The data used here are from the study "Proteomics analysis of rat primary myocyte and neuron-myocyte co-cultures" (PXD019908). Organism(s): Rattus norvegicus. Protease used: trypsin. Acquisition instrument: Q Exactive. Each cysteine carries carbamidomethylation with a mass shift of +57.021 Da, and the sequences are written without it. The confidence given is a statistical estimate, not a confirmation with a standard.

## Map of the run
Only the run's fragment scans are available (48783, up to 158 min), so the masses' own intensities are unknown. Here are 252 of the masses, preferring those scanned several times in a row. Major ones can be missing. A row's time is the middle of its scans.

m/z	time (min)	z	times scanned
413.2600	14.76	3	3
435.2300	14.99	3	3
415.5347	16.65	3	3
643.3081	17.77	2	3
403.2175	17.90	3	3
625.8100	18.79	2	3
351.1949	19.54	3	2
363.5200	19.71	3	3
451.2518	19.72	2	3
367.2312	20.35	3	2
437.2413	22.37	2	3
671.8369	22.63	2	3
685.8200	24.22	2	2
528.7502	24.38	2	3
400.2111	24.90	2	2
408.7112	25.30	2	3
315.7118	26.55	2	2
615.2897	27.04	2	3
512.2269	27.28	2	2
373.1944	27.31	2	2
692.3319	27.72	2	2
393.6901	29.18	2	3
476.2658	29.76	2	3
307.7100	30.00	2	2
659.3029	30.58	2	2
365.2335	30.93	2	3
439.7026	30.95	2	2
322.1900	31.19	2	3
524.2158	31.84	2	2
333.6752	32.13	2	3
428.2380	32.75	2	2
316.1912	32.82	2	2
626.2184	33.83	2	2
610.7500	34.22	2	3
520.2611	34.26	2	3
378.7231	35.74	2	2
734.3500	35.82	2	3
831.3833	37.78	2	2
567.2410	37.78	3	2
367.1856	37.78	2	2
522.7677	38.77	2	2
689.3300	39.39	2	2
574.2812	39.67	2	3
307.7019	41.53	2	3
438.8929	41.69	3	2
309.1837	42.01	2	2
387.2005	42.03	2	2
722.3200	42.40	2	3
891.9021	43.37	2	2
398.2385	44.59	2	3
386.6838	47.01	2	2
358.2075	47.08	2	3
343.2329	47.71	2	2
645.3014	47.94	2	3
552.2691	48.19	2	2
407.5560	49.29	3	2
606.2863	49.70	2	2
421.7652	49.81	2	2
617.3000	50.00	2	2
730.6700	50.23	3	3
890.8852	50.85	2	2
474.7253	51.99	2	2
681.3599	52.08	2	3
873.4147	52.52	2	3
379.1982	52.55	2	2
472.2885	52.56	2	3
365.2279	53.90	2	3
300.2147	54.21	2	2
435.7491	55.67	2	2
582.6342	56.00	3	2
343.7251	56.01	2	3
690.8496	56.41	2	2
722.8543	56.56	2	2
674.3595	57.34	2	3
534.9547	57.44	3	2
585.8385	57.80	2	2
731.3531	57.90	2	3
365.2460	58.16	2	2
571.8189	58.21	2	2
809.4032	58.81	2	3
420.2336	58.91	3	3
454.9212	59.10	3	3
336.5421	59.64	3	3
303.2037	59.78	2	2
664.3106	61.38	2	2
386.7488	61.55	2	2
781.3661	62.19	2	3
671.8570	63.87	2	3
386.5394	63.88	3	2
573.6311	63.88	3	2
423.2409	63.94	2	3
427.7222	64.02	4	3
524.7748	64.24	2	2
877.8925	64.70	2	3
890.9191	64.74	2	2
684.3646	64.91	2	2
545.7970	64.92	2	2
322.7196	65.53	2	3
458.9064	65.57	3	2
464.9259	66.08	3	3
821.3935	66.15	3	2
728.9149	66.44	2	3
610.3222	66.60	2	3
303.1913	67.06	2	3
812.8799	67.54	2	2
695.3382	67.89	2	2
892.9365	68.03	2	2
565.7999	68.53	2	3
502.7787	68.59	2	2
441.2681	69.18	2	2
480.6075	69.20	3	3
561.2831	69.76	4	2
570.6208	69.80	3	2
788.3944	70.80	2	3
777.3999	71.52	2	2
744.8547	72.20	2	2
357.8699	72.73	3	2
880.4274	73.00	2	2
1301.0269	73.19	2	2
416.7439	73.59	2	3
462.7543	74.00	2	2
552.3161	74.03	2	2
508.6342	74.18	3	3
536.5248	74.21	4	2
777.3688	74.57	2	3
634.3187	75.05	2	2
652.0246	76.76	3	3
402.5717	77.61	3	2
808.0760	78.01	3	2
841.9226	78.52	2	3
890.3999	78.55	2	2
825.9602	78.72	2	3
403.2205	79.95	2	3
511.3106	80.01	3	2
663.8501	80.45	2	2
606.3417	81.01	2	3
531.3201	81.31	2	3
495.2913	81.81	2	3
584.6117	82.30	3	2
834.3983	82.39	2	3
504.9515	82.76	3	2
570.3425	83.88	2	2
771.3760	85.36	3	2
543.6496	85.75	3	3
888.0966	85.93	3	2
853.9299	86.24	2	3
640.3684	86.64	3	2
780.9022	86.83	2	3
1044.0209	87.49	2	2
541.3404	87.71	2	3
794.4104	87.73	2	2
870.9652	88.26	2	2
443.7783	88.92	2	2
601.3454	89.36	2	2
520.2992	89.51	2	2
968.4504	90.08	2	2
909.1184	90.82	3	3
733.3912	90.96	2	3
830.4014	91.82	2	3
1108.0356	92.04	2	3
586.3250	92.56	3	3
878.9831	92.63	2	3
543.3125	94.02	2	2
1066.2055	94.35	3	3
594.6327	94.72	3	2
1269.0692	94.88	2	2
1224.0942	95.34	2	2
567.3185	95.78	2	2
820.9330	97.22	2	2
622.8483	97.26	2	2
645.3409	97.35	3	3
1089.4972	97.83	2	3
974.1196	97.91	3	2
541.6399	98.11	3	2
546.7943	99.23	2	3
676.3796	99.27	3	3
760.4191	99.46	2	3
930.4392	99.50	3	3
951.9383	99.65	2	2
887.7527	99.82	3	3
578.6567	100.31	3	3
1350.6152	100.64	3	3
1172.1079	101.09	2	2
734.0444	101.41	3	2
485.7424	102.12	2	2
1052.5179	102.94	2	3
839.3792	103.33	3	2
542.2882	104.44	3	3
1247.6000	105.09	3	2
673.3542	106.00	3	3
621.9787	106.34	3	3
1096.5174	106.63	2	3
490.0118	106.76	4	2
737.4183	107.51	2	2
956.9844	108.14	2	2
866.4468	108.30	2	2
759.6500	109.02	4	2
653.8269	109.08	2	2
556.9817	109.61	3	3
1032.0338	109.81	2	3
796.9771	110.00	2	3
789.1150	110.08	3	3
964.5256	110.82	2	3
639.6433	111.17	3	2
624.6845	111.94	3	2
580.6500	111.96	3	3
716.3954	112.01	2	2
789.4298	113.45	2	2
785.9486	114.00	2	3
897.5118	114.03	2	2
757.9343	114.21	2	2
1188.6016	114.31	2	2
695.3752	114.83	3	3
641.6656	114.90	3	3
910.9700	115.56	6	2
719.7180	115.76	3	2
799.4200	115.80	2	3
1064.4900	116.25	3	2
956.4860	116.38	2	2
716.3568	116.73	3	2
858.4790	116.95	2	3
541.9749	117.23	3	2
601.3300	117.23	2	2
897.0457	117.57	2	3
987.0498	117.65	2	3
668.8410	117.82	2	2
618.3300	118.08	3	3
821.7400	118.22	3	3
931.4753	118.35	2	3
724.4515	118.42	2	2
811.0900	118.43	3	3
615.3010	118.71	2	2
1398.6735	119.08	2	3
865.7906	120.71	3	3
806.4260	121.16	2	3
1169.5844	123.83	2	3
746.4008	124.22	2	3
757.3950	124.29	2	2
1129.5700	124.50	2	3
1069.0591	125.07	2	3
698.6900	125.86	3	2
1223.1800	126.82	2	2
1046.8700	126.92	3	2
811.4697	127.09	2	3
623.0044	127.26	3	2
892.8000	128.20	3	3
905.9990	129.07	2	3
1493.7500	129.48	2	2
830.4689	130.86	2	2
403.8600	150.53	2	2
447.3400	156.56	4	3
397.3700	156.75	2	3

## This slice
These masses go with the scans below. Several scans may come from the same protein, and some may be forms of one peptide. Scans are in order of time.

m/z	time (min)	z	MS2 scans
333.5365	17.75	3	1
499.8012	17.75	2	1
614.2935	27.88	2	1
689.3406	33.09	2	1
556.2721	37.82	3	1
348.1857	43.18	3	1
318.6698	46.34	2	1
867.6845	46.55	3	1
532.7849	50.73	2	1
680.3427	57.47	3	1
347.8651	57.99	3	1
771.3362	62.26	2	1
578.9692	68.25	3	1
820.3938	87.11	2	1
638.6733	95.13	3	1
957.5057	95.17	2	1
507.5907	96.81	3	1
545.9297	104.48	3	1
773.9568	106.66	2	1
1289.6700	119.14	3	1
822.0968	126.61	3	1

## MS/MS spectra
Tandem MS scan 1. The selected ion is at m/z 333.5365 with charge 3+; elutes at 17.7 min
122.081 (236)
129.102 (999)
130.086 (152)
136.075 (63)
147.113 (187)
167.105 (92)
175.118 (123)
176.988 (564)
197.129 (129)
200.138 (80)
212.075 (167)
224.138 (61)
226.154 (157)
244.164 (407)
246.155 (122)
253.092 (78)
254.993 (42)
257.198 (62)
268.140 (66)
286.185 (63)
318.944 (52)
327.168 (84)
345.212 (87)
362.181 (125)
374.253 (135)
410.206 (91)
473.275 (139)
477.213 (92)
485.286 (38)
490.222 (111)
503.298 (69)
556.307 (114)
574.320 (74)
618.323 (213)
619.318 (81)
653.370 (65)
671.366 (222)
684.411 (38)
Fragment ions: y1 at 147.11, y2 at 244.16, y3 at 345.21, y5 at 473.28, y6 at 574.32, y7 at 671.37, b2 at 200.14, y1-18 at 129.10, y1-17 at 130.09, y2-18 at 226.15, y6-18 at 556.31, y7-18 at 653.37, internal PTGA at 327.17
Candidate: AKKPTGATPK (confidence 99%)

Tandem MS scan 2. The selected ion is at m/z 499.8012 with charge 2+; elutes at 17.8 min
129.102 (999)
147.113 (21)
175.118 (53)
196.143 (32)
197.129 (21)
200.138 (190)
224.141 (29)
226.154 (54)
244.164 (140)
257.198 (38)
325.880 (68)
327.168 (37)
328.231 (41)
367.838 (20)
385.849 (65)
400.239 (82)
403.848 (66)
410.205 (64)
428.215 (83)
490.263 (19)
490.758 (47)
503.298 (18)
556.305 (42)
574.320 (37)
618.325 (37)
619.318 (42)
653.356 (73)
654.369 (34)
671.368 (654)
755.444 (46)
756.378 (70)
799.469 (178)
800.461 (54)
Same neutral mass as scan 1, at another charge and at about the same time. Shared peaks include that scan's b2, y1, y2, y6 and y7.
Fragment ions: y1 at 147.11, y2 at 244.16, y6 at 574.32, y7 at 671.37, y8 at 799.47, y8^2 at 400.24, b2 at 200.14, b3 at 328.23, b8 at 755.44, y1-18 at 129.10, y2-18 at 226.15, y6-18 at 556.31, y7-18 at 653.36, internal KK at 257.20, internal PTGA at 327.17, internal PTGAT at 428.22
Candidate: AKKPTGATPK (confidence 99%)

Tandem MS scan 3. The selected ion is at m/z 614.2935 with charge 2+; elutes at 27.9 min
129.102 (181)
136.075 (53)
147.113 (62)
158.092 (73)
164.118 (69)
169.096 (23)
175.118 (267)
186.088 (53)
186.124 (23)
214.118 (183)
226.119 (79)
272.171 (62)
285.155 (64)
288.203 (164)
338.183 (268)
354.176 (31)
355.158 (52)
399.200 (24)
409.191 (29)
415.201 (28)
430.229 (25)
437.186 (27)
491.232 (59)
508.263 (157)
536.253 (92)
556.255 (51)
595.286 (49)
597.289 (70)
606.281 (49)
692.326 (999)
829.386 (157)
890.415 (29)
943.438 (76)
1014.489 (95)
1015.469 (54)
Fragment ions: y1 at 175.12, y2 at 338.18, y4 at 595.29, y5 at 692.33, y6 at 829.39, y6^2 at 415.20, y7 at 943.44, y8 at 1014.49, b2 at 214.12, b3 at 285.16, b4 at 399.20, b5 at 536.25, b8 at 890.42, y1-17 at 158.09, y9-17^2 at 556.26, a2 at 186.12, a5 at 508.26, internal NA at 186.09, internal PQ at 226.12, internal PQE at 355.16, internal NANH at 437.19, immonium Y at 136.08
Candidate: VNANHPQEYR (confidence 99%)

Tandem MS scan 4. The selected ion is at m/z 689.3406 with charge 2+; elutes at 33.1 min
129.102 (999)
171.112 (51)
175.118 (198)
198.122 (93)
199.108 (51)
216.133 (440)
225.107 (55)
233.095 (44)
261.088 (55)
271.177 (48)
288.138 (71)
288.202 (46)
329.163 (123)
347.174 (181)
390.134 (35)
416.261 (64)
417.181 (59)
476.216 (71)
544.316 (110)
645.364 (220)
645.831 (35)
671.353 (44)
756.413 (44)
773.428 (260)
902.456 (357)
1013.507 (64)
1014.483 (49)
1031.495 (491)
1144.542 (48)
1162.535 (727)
Fragment ions: y1 at 175.12, y2 at 288.20, y3 at 416.26, y4 at 544.32, y5 at 645.36, y6 at 773.43, y7 at 902.46, y8 at 1031.50, y9 at 1162.54, y10^2 at 645.83, b2 at 216.13, b3 at 347.17, b4 at 476.22, y2-17 at 271.18, y8-18 at 1013.51, y8-17 at 1014.48, y9-18 at 1144.54, b2-18 at 198.12, b2-17 at 199.11, b3-18 at 329.16, internal ME-28 at 233.10, internal ME at 261.09, internal MEE at 390.13
Candidate: SKMEEQTQQIR (confidence 99%)

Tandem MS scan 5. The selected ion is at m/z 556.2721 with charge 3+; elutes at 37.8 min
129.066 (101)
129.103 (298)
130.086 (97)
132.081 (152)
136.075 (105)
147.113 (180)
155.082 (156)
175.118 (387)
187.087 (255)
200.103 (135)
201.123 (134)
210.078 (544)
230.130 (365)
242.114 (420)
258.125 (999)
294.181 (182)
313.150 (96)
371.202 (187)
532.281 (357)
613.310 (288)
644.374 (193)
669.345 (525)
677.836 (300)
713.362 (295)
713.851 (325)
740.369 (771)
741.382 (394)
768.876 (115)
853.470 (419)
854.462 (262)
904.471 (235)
Fragment ions: y1 at 175.12, y6 at 644.37, y11^2 at 613.31, y12^2 at 677.84, y13^2 at 713.36, b2 at 242.11, b3 at 313.15, y14-17^2 at 768.88
Candidate: [Acetyl]-AQAEGACHRPLATSR (confidence 90%)

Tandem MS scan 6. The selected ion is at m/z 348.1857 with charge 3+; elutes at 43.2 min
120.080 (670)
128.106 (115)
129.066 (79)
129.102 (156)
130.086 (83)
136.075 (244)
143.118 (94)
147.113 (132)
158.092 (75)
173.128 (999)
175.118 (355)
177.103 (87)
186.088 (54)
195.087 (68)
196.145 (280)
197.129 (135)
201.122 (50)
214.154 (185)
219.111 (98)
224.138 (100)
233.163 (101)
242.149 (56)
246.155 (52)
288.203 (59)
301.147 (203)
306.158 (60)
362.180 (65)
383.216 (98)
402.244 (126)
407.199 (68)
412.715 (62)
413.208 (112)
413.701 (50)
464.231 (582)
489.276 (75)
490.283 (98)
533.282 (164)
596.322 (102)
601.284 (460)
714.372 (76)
Fragment ions: y1 at 175.12, y2 at 306.16, y3 at 407.20, y4 at 464.23, y5 at 601.28, y5^2 at 301.15, y6 at 714.37, b2 at 201.12, y1-17 at 158.09, y7-18^2 at 412.72, y7-17^2 at 413.21, a2 at 173.13, internal HG at 195.09, internal IQ-28 at 214.15, internal IQ at 242.15
Candidate: SIQIHGTMR (confidence 99%)

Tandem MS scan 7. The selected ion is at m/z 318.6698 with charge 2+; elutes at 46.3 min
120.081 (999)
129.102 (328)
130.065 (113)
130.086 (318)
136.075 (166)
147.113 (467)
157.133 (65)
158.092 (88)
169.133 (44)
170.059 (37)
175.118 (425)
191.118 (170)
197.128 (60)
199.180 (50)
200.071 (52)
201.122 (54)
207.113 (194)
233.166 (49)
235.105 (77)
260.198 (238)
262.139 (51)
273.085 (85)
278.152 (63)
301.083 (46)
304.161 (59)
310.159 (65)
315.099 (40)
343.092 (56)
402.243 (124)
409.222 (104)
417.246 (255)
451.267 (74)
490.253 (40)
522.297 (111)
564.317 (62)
Fragment ions: -
Candidate: none found

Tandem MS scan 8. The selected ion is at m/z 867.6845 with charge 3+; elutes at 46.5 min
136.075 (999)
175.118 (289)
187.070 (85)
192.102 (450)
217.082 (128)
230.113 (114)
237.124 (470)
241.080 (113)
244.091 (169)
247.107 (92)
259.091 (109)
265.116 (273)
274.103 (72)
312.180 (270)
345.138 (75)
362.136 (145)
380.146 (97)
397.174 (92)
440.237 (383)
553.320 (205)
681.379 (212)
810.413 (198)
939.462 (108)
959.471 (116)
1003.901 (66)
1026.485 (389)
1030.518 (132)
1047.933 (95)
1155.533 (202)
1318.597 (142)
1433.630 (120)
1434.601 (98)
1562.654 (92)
Fragment ions: y1 at 175.12, y2 at 312.18, y3 at 440.24, y4 at 553.32, y5 at 681.38, y6 at 810.41, y7 at 939.46, y8 at 1026.49, y9 at 1155.53, y10 at 1318.60, y11 at 1433.63, y12 at 1562.65, y16^2 at 1003.90, b2 at 265.12, b3 at 380.15, b2-18 at 247.11, b3-18 at 362.14, a2 at 237.12, internal GE at 187.07, internal TD at 217.08, internal EE-18 at 241.08, internal DQ at 244.09, internal EE at 259.09, internal SGE at 274.10, internal TDQ at 345.14, immonium Y at 136.08
Candidate: YTDQSGEEEEDYESEEQIQHR (confidence 99%)

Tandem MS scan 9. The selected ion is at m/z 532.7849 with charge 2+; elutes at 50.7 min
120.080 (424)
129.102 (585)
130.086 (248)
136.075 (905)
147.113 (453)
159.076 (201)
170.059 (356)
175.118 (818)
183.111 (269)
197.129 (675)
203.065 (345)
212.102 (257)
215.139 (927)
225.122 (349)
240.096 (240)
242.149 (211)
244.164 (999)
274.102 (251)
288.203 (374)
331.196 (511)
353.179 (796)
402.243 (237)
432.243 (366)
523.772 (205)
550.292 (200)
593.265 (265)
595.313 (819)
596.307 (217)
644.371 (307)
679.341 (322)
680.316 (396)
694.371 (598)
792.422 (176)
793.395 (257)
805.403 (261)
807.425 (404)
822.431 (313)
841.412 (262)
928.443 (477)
Fragment ions: y1 at 147.11, y2 at 244.16, y3 at 331.20, y4 at 432.24, y5 at 595.31, y6 at 694.37, y7 at 822.43, y1-18 at 129.10, y1-17 at 130.09, y7-17 at 805.40, b2-18 at 225.12, b3-18 at 353.18, a2 at 215.14, precursor-18^2 at 523.77, internal LQ at 242.15, immonium Y at 136.08
Candidate: ELQVYTSPK (confidence 99%)

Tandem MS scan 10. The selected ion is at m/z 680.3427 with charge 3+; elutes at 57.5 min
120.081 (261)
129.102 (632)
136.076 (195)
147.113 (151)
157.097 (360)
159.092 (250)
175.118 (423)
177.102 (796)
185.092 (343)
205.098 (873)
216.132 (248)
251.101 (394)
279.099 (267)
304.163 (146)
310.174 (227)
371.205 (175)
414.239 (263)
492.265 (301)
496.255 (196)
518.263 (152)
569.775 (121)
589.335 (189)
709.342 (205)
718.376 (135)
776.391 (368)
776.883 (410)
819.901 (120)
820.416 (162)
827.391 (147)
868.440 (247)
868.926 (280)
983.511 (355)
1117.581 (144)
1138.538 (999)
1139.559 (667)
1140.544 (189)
Fragment ions: y1 at 175.12, y5 at 589.34, y6 at 718.38, y10 at 1138.54, y10^2 at 569.78, y14^2 at 776.39, y15^2 at 819.90, y16^2 at 868.44, b2 at 205.10, b3 at 304.16, y3-18 at 371.21, a2 at 177.10, internal PS-28 at 157.10, internal PS at 185.09, internal SK at 216.13, immonium F at 120.08
Candidate: GFVPSPTSKPEGHESLVDR (confidence 90%)

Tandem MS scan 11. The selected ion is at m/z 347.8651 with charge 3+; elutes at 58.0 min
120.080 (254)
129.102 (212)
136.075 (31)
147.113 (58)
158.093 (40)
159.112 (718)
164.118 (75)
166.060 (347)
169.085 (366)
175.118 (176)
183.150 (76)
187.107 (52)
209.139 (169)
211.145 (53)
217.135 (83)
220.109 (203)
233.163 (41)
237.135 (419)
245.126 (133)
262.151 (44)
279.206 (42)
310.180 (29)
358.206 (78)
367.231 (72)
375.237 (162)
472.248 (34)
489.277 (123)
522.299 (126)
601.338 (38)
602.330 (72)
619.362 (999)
Fragment ions: y1 at 175.12, y2 at 262.15, y3 at 375.24, y4 at 522.30, y5 at 619.36, y5^2 at 310.18, b2 at 187.11, y1-17 at 158.09, y2-17 at 245.13, y3-17 at 358.21, y5-18 at 601.34, y5-17 at 602.33, a2 at 159.11, internal VH-28 at 209.14, internal VH at 237.14, immonium F at 120.08
Candidate: SVVHPFLSR (confidence 99%)

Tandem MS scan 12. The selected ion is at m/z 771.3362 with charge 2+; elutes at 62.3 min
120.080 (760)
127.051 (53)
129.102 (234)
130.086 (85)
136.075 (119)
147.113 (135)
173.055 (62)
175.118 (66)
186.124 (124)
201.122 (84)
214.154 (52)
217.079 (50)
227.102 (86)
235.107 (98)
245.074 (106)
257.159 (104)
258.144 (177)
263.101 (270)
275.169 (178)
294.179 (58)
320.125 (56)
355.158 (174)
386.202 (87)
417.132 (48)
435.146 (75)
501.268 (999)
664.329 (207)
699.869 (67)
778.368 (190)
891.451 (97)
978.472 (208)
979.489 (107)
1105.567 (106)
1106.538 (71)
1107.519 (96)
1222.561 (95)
Fragment ions: y1 at 147.11, y2 at 275.17, y4 at 501.27, y5 at 664.33, y6 at 778.37, y7 at 891.45, y8 at 978.47, y9 at 1107.52, y10 at 1222.56, b2 at 173.06, b3 at 320.13, b4 at 435.15, y1-18 at 129.10, y1-17 at 130.09, y2-18 at 257.16, y2-17 at 258.14, y3-18 at 386.20, b4-18 at 417.13, internal SL at 201.12, internal ES at 217.08, internal PE at 227.10, internal DF-28 at 235.11, internal DE at 245.07, internal DF at 263.10, internal PEQ at 355.16, immonium F at 120.08, immonium Y at 136.08
Candidate: GDFDESLNYPEQK (confidence 99%)

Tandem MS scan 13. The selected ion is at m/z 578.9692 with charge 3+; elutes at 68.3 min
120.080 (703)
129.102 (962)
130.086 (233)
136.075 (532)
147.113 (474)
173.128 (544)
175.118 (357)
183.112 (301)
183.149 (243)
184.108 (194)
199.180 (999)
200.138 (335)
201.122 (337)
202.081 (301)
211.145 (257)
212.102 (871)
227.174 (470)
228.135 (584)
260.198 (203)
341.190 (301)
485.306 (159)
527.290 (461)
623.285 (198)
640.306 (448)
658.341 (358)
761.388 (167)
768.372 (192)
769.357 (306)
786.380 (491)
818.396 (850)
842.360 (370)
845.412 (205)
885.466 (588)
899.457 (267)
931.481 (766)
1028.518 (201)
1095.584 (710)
Fragment ions: y1 at 147.11, y3 at 341.19, y5 at 527.29, y6 at 658.34, y7 at 786.38, y8 at 885.47, y10 at 1095.58, b2 at 228.14, b6 at 640.31, y1-18 at 129.10, y1-17 at 130.09, y7-18 at 768.37, y7-17 at 769.36, b6-17 at 623.29, b9-18 at 931.48, a2 at 200.14, internal PL-28 at 183.15, internal NP-28 at 184.11, internal NS at 202.08, internal PL at 211.15, internal NP at 212.10
Candidate: INSNPNPLVQMSVGHK (confidence 99%)

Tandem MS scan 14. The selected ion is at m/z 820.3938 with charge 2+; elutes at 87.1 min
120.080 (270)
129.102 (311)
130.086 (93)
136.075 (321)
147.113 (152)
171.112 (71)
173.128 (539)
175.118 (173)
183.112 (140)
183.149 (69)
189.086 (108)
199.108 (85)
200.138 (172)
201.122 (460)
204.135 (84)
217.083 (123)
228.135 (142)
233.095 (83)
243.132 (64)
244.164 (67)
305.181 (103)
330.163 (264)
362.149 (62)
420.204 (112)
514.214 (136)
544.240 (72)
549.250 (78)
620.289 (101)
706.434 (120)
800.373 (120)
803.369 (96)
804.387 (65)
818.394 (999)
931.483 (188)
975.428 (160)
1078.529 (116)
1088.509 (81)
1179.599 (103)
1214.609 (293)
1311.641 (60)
Fragment ions: y1 at 147.11, y2 at 204.14, y3 at 305.18, y4 at 420.20, y5 at 549.25, y6 at 620.29, y8 at 818.39, y9 at 931.48, y10 at 1078.53, y11 at 1179.60, b2 at 201.12, b3 at 330.16, y1-18 at 129.10, y1-17 at 130.09, y8-18 at 800.37, b2-18 at 183.11, b5-18 at 544.24, b7-18 at 804.39, a2 at 173.13, internal PT-28 at 171.11, internal DT-28 at 189.09, internal PT at 199.11, internal DT at 217.08, internal MT at 233.10, internal LE at 243.13, internal PTAED at 514.21, immonium F at 120.08
Candidate: SLEMTFIPTAEDTGK (confidence 99%)

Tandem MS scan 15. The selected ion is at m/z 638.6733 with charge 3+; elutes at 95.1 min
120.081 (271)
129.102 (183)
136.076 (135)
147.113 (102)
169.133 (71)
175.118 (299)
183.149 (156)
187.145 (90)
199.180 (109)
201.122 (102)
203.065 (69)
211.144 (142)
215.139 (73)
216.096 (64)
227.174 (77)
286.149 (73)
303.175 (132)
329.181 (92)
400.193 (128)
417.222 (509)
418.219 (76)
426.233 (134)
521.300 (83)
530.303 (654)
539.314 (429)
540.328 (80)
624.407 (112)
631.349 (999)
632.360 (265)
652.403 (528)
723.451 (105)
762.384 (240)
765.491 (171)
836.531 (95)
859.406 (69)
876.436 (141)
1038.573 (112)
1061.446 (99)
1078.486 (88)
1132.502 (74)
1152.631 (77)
Fragment ions: y1 at 175.12, y2 at 303.18, y3 at 417.22, y4 at 530.30, y5 at 631.35, y6 at 762.38, y7 at 876.44, y9 at 1078.49, b2 at 211.14, b5 at 539.31, b6 at 652.40, b7 at 765.49, b8 at 836.53, b10 at 1038.57, b11 at 1152.63, y2-17 at 286.15, y3-17 at 400.19, y7-17 at 859.41, y10-17 at 1132.50, b5-18 at 521.30, a2 at 183.15, a6 at 624.41, internal TI-28 at 187.15, internal LL-28 at 199.18, internal LS at 201.12, internal SD at 203.07, internal TI at 215.14, internal SQ at 216.10, internal LL at 227.17, internal LSQ at 329.18, internal PLSQ at 426.23
Candidate: IPLSQLLASDNMTINQR (confidence 99%)

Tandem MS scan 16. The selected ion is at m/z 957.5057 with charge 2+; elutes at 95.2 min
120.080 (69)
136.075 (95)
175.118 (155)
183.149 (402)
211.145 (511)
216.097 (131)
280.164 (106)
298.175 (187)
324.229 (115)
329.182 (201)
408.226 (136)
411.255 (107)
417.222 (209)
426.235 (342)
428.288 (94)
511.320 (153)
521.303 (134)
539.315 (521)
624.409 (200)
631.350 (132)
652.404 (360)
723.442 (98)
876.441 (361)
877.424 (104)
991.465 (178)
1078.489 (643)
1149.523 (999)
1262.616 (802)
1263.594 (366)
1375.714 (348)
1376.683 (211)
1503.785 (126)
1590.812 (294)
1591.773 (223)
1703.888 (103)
The same neutral mass as scan 15, in a different charge state and at about the same time. Shared peaks include scan 15's b2, b5, b6, y1, y3, y5, y7 and y9.
Fragment ions: y1 at 175.12, y3 at 417.22, y5 at 631.35, y7 at 876.44, y8 at 991.47, y9 at 1078.49, y10 at 1149.52, y11 at 1262.62, y12 at 1375.71, y13 at 1503.79, y14 at 1590.81, y15 at 1703.89, b2 at 211.15, b3 at 324.23, b4 at 411.26, b5 at 539.32, b6 at 652.40, b5-18 at 521.30, a2 at 183.15, a6 at 624.41, internal SQ at 216.10, internal PLS-18 at 280.16, internal PLS at 298.18, internal LSQ at 329.18, internal PLSQ at 426.24
Candidate: IPLSQLLASDNMTINQR (confidence 99%)

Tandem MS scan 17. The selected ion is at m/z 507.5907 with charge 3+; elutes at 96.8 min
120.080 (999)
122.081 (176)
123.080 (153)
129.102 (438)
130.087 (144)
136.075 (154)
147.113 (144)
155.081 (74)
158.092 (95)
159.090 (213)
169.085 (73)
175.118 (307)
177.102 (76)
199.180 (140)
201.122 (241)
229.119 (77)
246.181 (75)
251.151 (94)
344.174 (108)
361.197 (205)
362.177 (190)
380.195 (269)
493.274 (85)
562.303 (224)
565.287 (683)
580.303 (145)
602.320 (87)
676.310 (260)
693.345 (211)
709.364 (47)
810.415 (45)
Fragment ions: y1 at 175.12, y2 at 361.20, y4 at 565.29, y5 at 693.35, b3 at 380.20, b4 at 493.27, b5 at 580.30, y1-17 at 158.09, y2-17 at 344.17, y5-17 at 676.31, b3-18 at 362.18, b5-18 at 562.30, b6-18 at 709.36, b7-18 at 810.42, internal LS at 201.12, internal LH at 251.15, immonium F at 120.08, immonium W at 159.09
Candidate: ELHLSFTQGFWR (confidence 99%)

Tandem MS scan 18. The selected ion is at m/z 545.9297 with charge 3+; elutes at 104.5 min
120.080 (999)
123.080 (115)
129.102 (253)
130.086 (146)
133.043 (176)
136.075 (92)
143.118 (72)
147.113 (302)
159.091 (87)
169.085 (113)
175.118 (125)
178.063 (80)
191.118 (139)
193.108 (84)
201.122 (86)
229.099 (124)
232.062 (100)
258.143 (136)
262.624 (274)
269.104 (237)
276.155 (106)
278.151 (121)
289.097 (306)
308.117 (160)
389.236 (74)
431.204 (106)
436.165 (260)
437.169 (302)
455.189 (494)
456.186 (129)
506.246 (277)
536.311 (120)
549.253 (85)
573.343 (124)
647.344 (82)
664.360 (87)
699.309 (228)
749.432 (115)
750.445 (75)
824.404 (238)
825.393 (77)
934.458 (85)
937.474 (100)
Fragment ions: y1 at 147.11, y2 at 276.16, y3 at 389.24, y4 at 536.31, y5 at 664.36, y6 at 824.40, y7 at 937.47, b2 at 269.10, b3 at 455.19, b5 at 699.31, y1-18 at 129.10, y1-17 at 130.09, y2-18 at 258.14, y5-17 at 647.34, b3-18 at 437.17, internal CQ at 289.10, internal WPF at 431.20, internal CQF at 436.17, internal FICQ at 549.25, immonium F at 120.08, immonium C(cam) at 133.04, immonium W at 159.09
Candidate: HMWPFICQFIEK (confidence 99%)

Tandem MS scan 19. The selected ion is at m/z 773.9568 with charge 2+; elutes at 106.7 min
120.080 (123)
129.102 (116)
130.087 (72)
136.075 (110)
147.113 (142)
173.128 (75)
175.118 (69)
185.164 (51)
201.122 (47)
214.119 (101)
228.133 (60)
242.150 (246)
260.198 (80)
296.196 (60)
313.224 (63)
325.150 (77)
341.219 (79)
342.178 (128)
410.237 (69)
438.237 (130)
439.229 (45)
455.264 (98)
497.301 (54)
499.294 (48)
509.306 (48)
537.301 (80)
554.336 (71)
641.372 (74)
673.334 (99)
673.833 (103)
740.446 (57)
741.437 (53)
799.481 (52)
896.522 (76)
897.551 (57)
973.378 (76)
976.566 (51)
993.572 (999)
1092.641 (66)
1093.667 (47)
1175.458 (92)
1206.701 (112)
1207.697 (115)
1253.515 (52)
Fragment ions: y1 at 175.12, y7 at 799.48, y8 at 896.52, y9 at 993.57, y9^2 at 497.30, y10 at 1092.64, y11 at 1206.70, b3 at 242.15, b4 at 341.22, b5 at 455.26, b6 at 554.34, y9-17 at 976.57, b5-17 at 438.24, b6-17 at 537.30, a4 at 313.22, internal VN at 214.12, internal VNVP at 410.24, immonium F at 120.08, y11+i at 1207.70
Candidate: GALVNVPPPFLGLPR (confidence 99%)

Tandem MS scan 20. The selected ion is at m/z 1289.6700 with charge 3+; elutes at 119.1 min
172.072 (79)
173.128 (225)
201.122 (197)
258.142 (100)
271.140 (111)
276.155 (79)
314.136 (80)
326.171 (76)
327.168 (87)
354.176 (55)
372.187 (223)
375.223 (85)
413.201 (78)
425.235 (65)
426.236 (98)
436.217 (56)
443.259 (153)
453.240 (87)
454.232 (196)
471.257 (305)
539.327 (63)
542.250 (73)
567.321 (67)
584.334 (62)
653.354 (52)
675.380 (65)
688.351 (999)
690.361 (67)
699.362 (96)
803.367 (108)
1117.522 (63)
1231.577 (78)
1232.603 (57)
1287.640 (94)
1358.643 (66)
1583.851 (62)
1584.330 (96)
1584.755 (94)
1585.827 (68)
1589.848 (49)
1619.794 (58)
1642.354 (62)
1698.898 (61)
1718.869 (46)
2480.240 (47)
Fragment ions: y2 at 276.16, y3 at 375.22, y6 at 688.35, y7 at 803.37, y10 at 1117.52, y11 at 1231.58, y14 at 1585.83, y29^2 at 1583.85, b2 at 201.12, b3 at 258.14, b4 at 372.19, b5 at 471.26, b6 at 584.33, b7 at 699.36, b4-18 at 354.18, b5-18 at 453.24, b5-17 at 454.23, b6-17 at 567.32, a2 at 173.13, a5 at 443.26, internal GN at 172.07, internal GNV at 271.14, internal PSE at 314.14, internal IDP at 326.17, internal LDPS at 413.20, internal VIDP at 425.24, internal PLDVIH at 675.38
Candidate: SLGNVIDPLDVIHGVSLQGLHDQLLNSNLDPSEVEK with an M+2 precursor (confidence 75%); or SLGNVIDPLDVIHGVSLQ[Deamidated]GLHDQLLNSNLDPSEVEK with an M+1 precursor (confidence 5%); or SLGNVIDPLDVIHGVSLQGLHDQ[Deamidated]LLNSNLDPSEVEK with an M+1 precursor (confidence 5%); or something unlisted (confidence 15%)

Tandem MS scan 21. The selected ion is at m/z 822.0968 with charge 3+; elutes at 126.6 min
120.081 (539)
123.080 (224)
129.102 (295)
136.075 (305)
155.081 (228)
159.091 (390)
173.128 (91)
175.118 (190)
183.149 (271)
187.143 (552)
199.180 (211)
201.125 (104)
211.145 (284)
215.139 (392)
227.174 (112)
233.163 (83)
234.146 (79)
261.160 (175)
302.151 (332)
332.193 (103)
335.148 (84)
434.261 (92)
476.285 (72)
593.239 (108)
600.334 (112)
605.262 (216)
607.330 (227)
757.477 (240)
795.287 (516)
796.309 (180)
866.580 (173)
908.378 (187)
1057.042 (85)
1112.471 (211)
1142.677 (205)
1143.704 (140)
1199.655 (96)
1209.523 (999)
Fragment ions: y1 at 175.12, y2 at 335.15, y4 at 593.24, y6 at 795.29, y7 at 908.38, y9 at 1112.47, y10 at 1209.52, y10^2 at 605.26, b2 at 215.14, b8 at 866.58, b10 at 1142.68, b19-17^2 at 1057.04, a2 at 187.14, internal PG at 155.08, internal LS-28 at 173.13, internal PL-28 at 183.15, internal LL-28 at 199.18, internal LS at 201.13, internal PL at 211.15, internal LL at 227.17, internal LF-28 at 233.16, internal LF at 261.16, internal PGF at 302.15, internal PLLFE at 600.33, immonium F at 120.08
Candidate: TLSLKPLLFEIPGFLSDEECR (confidence 99%)

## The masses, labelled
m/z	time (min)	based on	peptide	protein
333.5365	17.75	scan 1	AKKPTGATPK	H1-5
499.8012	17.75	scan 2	AKKPTGATPK	H1-5
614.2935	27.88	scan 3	VNANHPQEYR	Il6st
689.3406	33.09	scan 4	SKMEEQTQQIR	Apoe
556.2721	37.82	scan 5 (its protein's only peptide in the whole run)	[Acetyl]-AQAEGACHRPLATSR	Use1 (rests on one peptide)
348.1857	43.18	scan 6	SIQIHGTMR	Esyt2
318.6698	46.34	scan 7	no label	-
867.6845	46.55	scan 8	YTDQSGEEEEDYESEEQIQHR	Coq9
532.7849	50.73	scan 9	ELQVYTSPK	Vcam1
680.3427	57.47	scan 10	GFVPSPTSKPEGHESLVDR	Vars1
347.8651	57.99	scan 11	SVVHPFLSR	Vars1
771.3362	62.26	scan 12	GDFDESLNYPEQK	Vps29
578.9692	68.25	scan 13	INSNPNPLVQMSVGHK	Esyt2
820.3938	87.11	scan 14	SLEMTFIPTAEDTGK	Vcam1
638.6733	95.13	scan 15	IPLSQLLASDNMTINQR	Esyt2
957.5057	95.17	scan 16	IPLSQLLASDNMTINQR	Esyt2
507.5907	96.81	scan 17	ELHLSFTQGFWR	Pigt
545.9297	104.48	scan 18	HMWPFICQFIEK	Esyt2
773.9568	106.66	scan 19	GALVNVPPPFLGLPR	Vars1
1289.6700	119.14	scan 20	SLGNVIDPLDVIHGVSLQGLHDQLLNSNLDPSEVEK with an M+2 precursor (uncertain)	Vars1
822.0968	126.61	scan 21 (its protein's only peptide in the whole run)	TLSLKPLLFEIPGFLSDEECR	P4htm (rests on one peptide)

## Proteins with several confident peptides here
- Scans 6, 13, 15, 16 and 18: 4 peptides of Extended synaptotagmin 2 (Esyt2, A0ABK0L8J3). These scans cover residues 128-139, 217-225, 533-548 and 597-613 of its 900 residues.
- Scans 9 and 14: 2 peptides of Vascular cell adhesion protein 1 (Vcam1, P29534). These scans cover residues 216-224 and 465-479 of its 739 residues.
- Scans 10, 11, 19 and 20: 4 peptides of Valine--tRNA ligase (Vars1, Q04462). These scans cover residues 563-571, 619-633, 866-901 and 967-985 of its 1264 residues.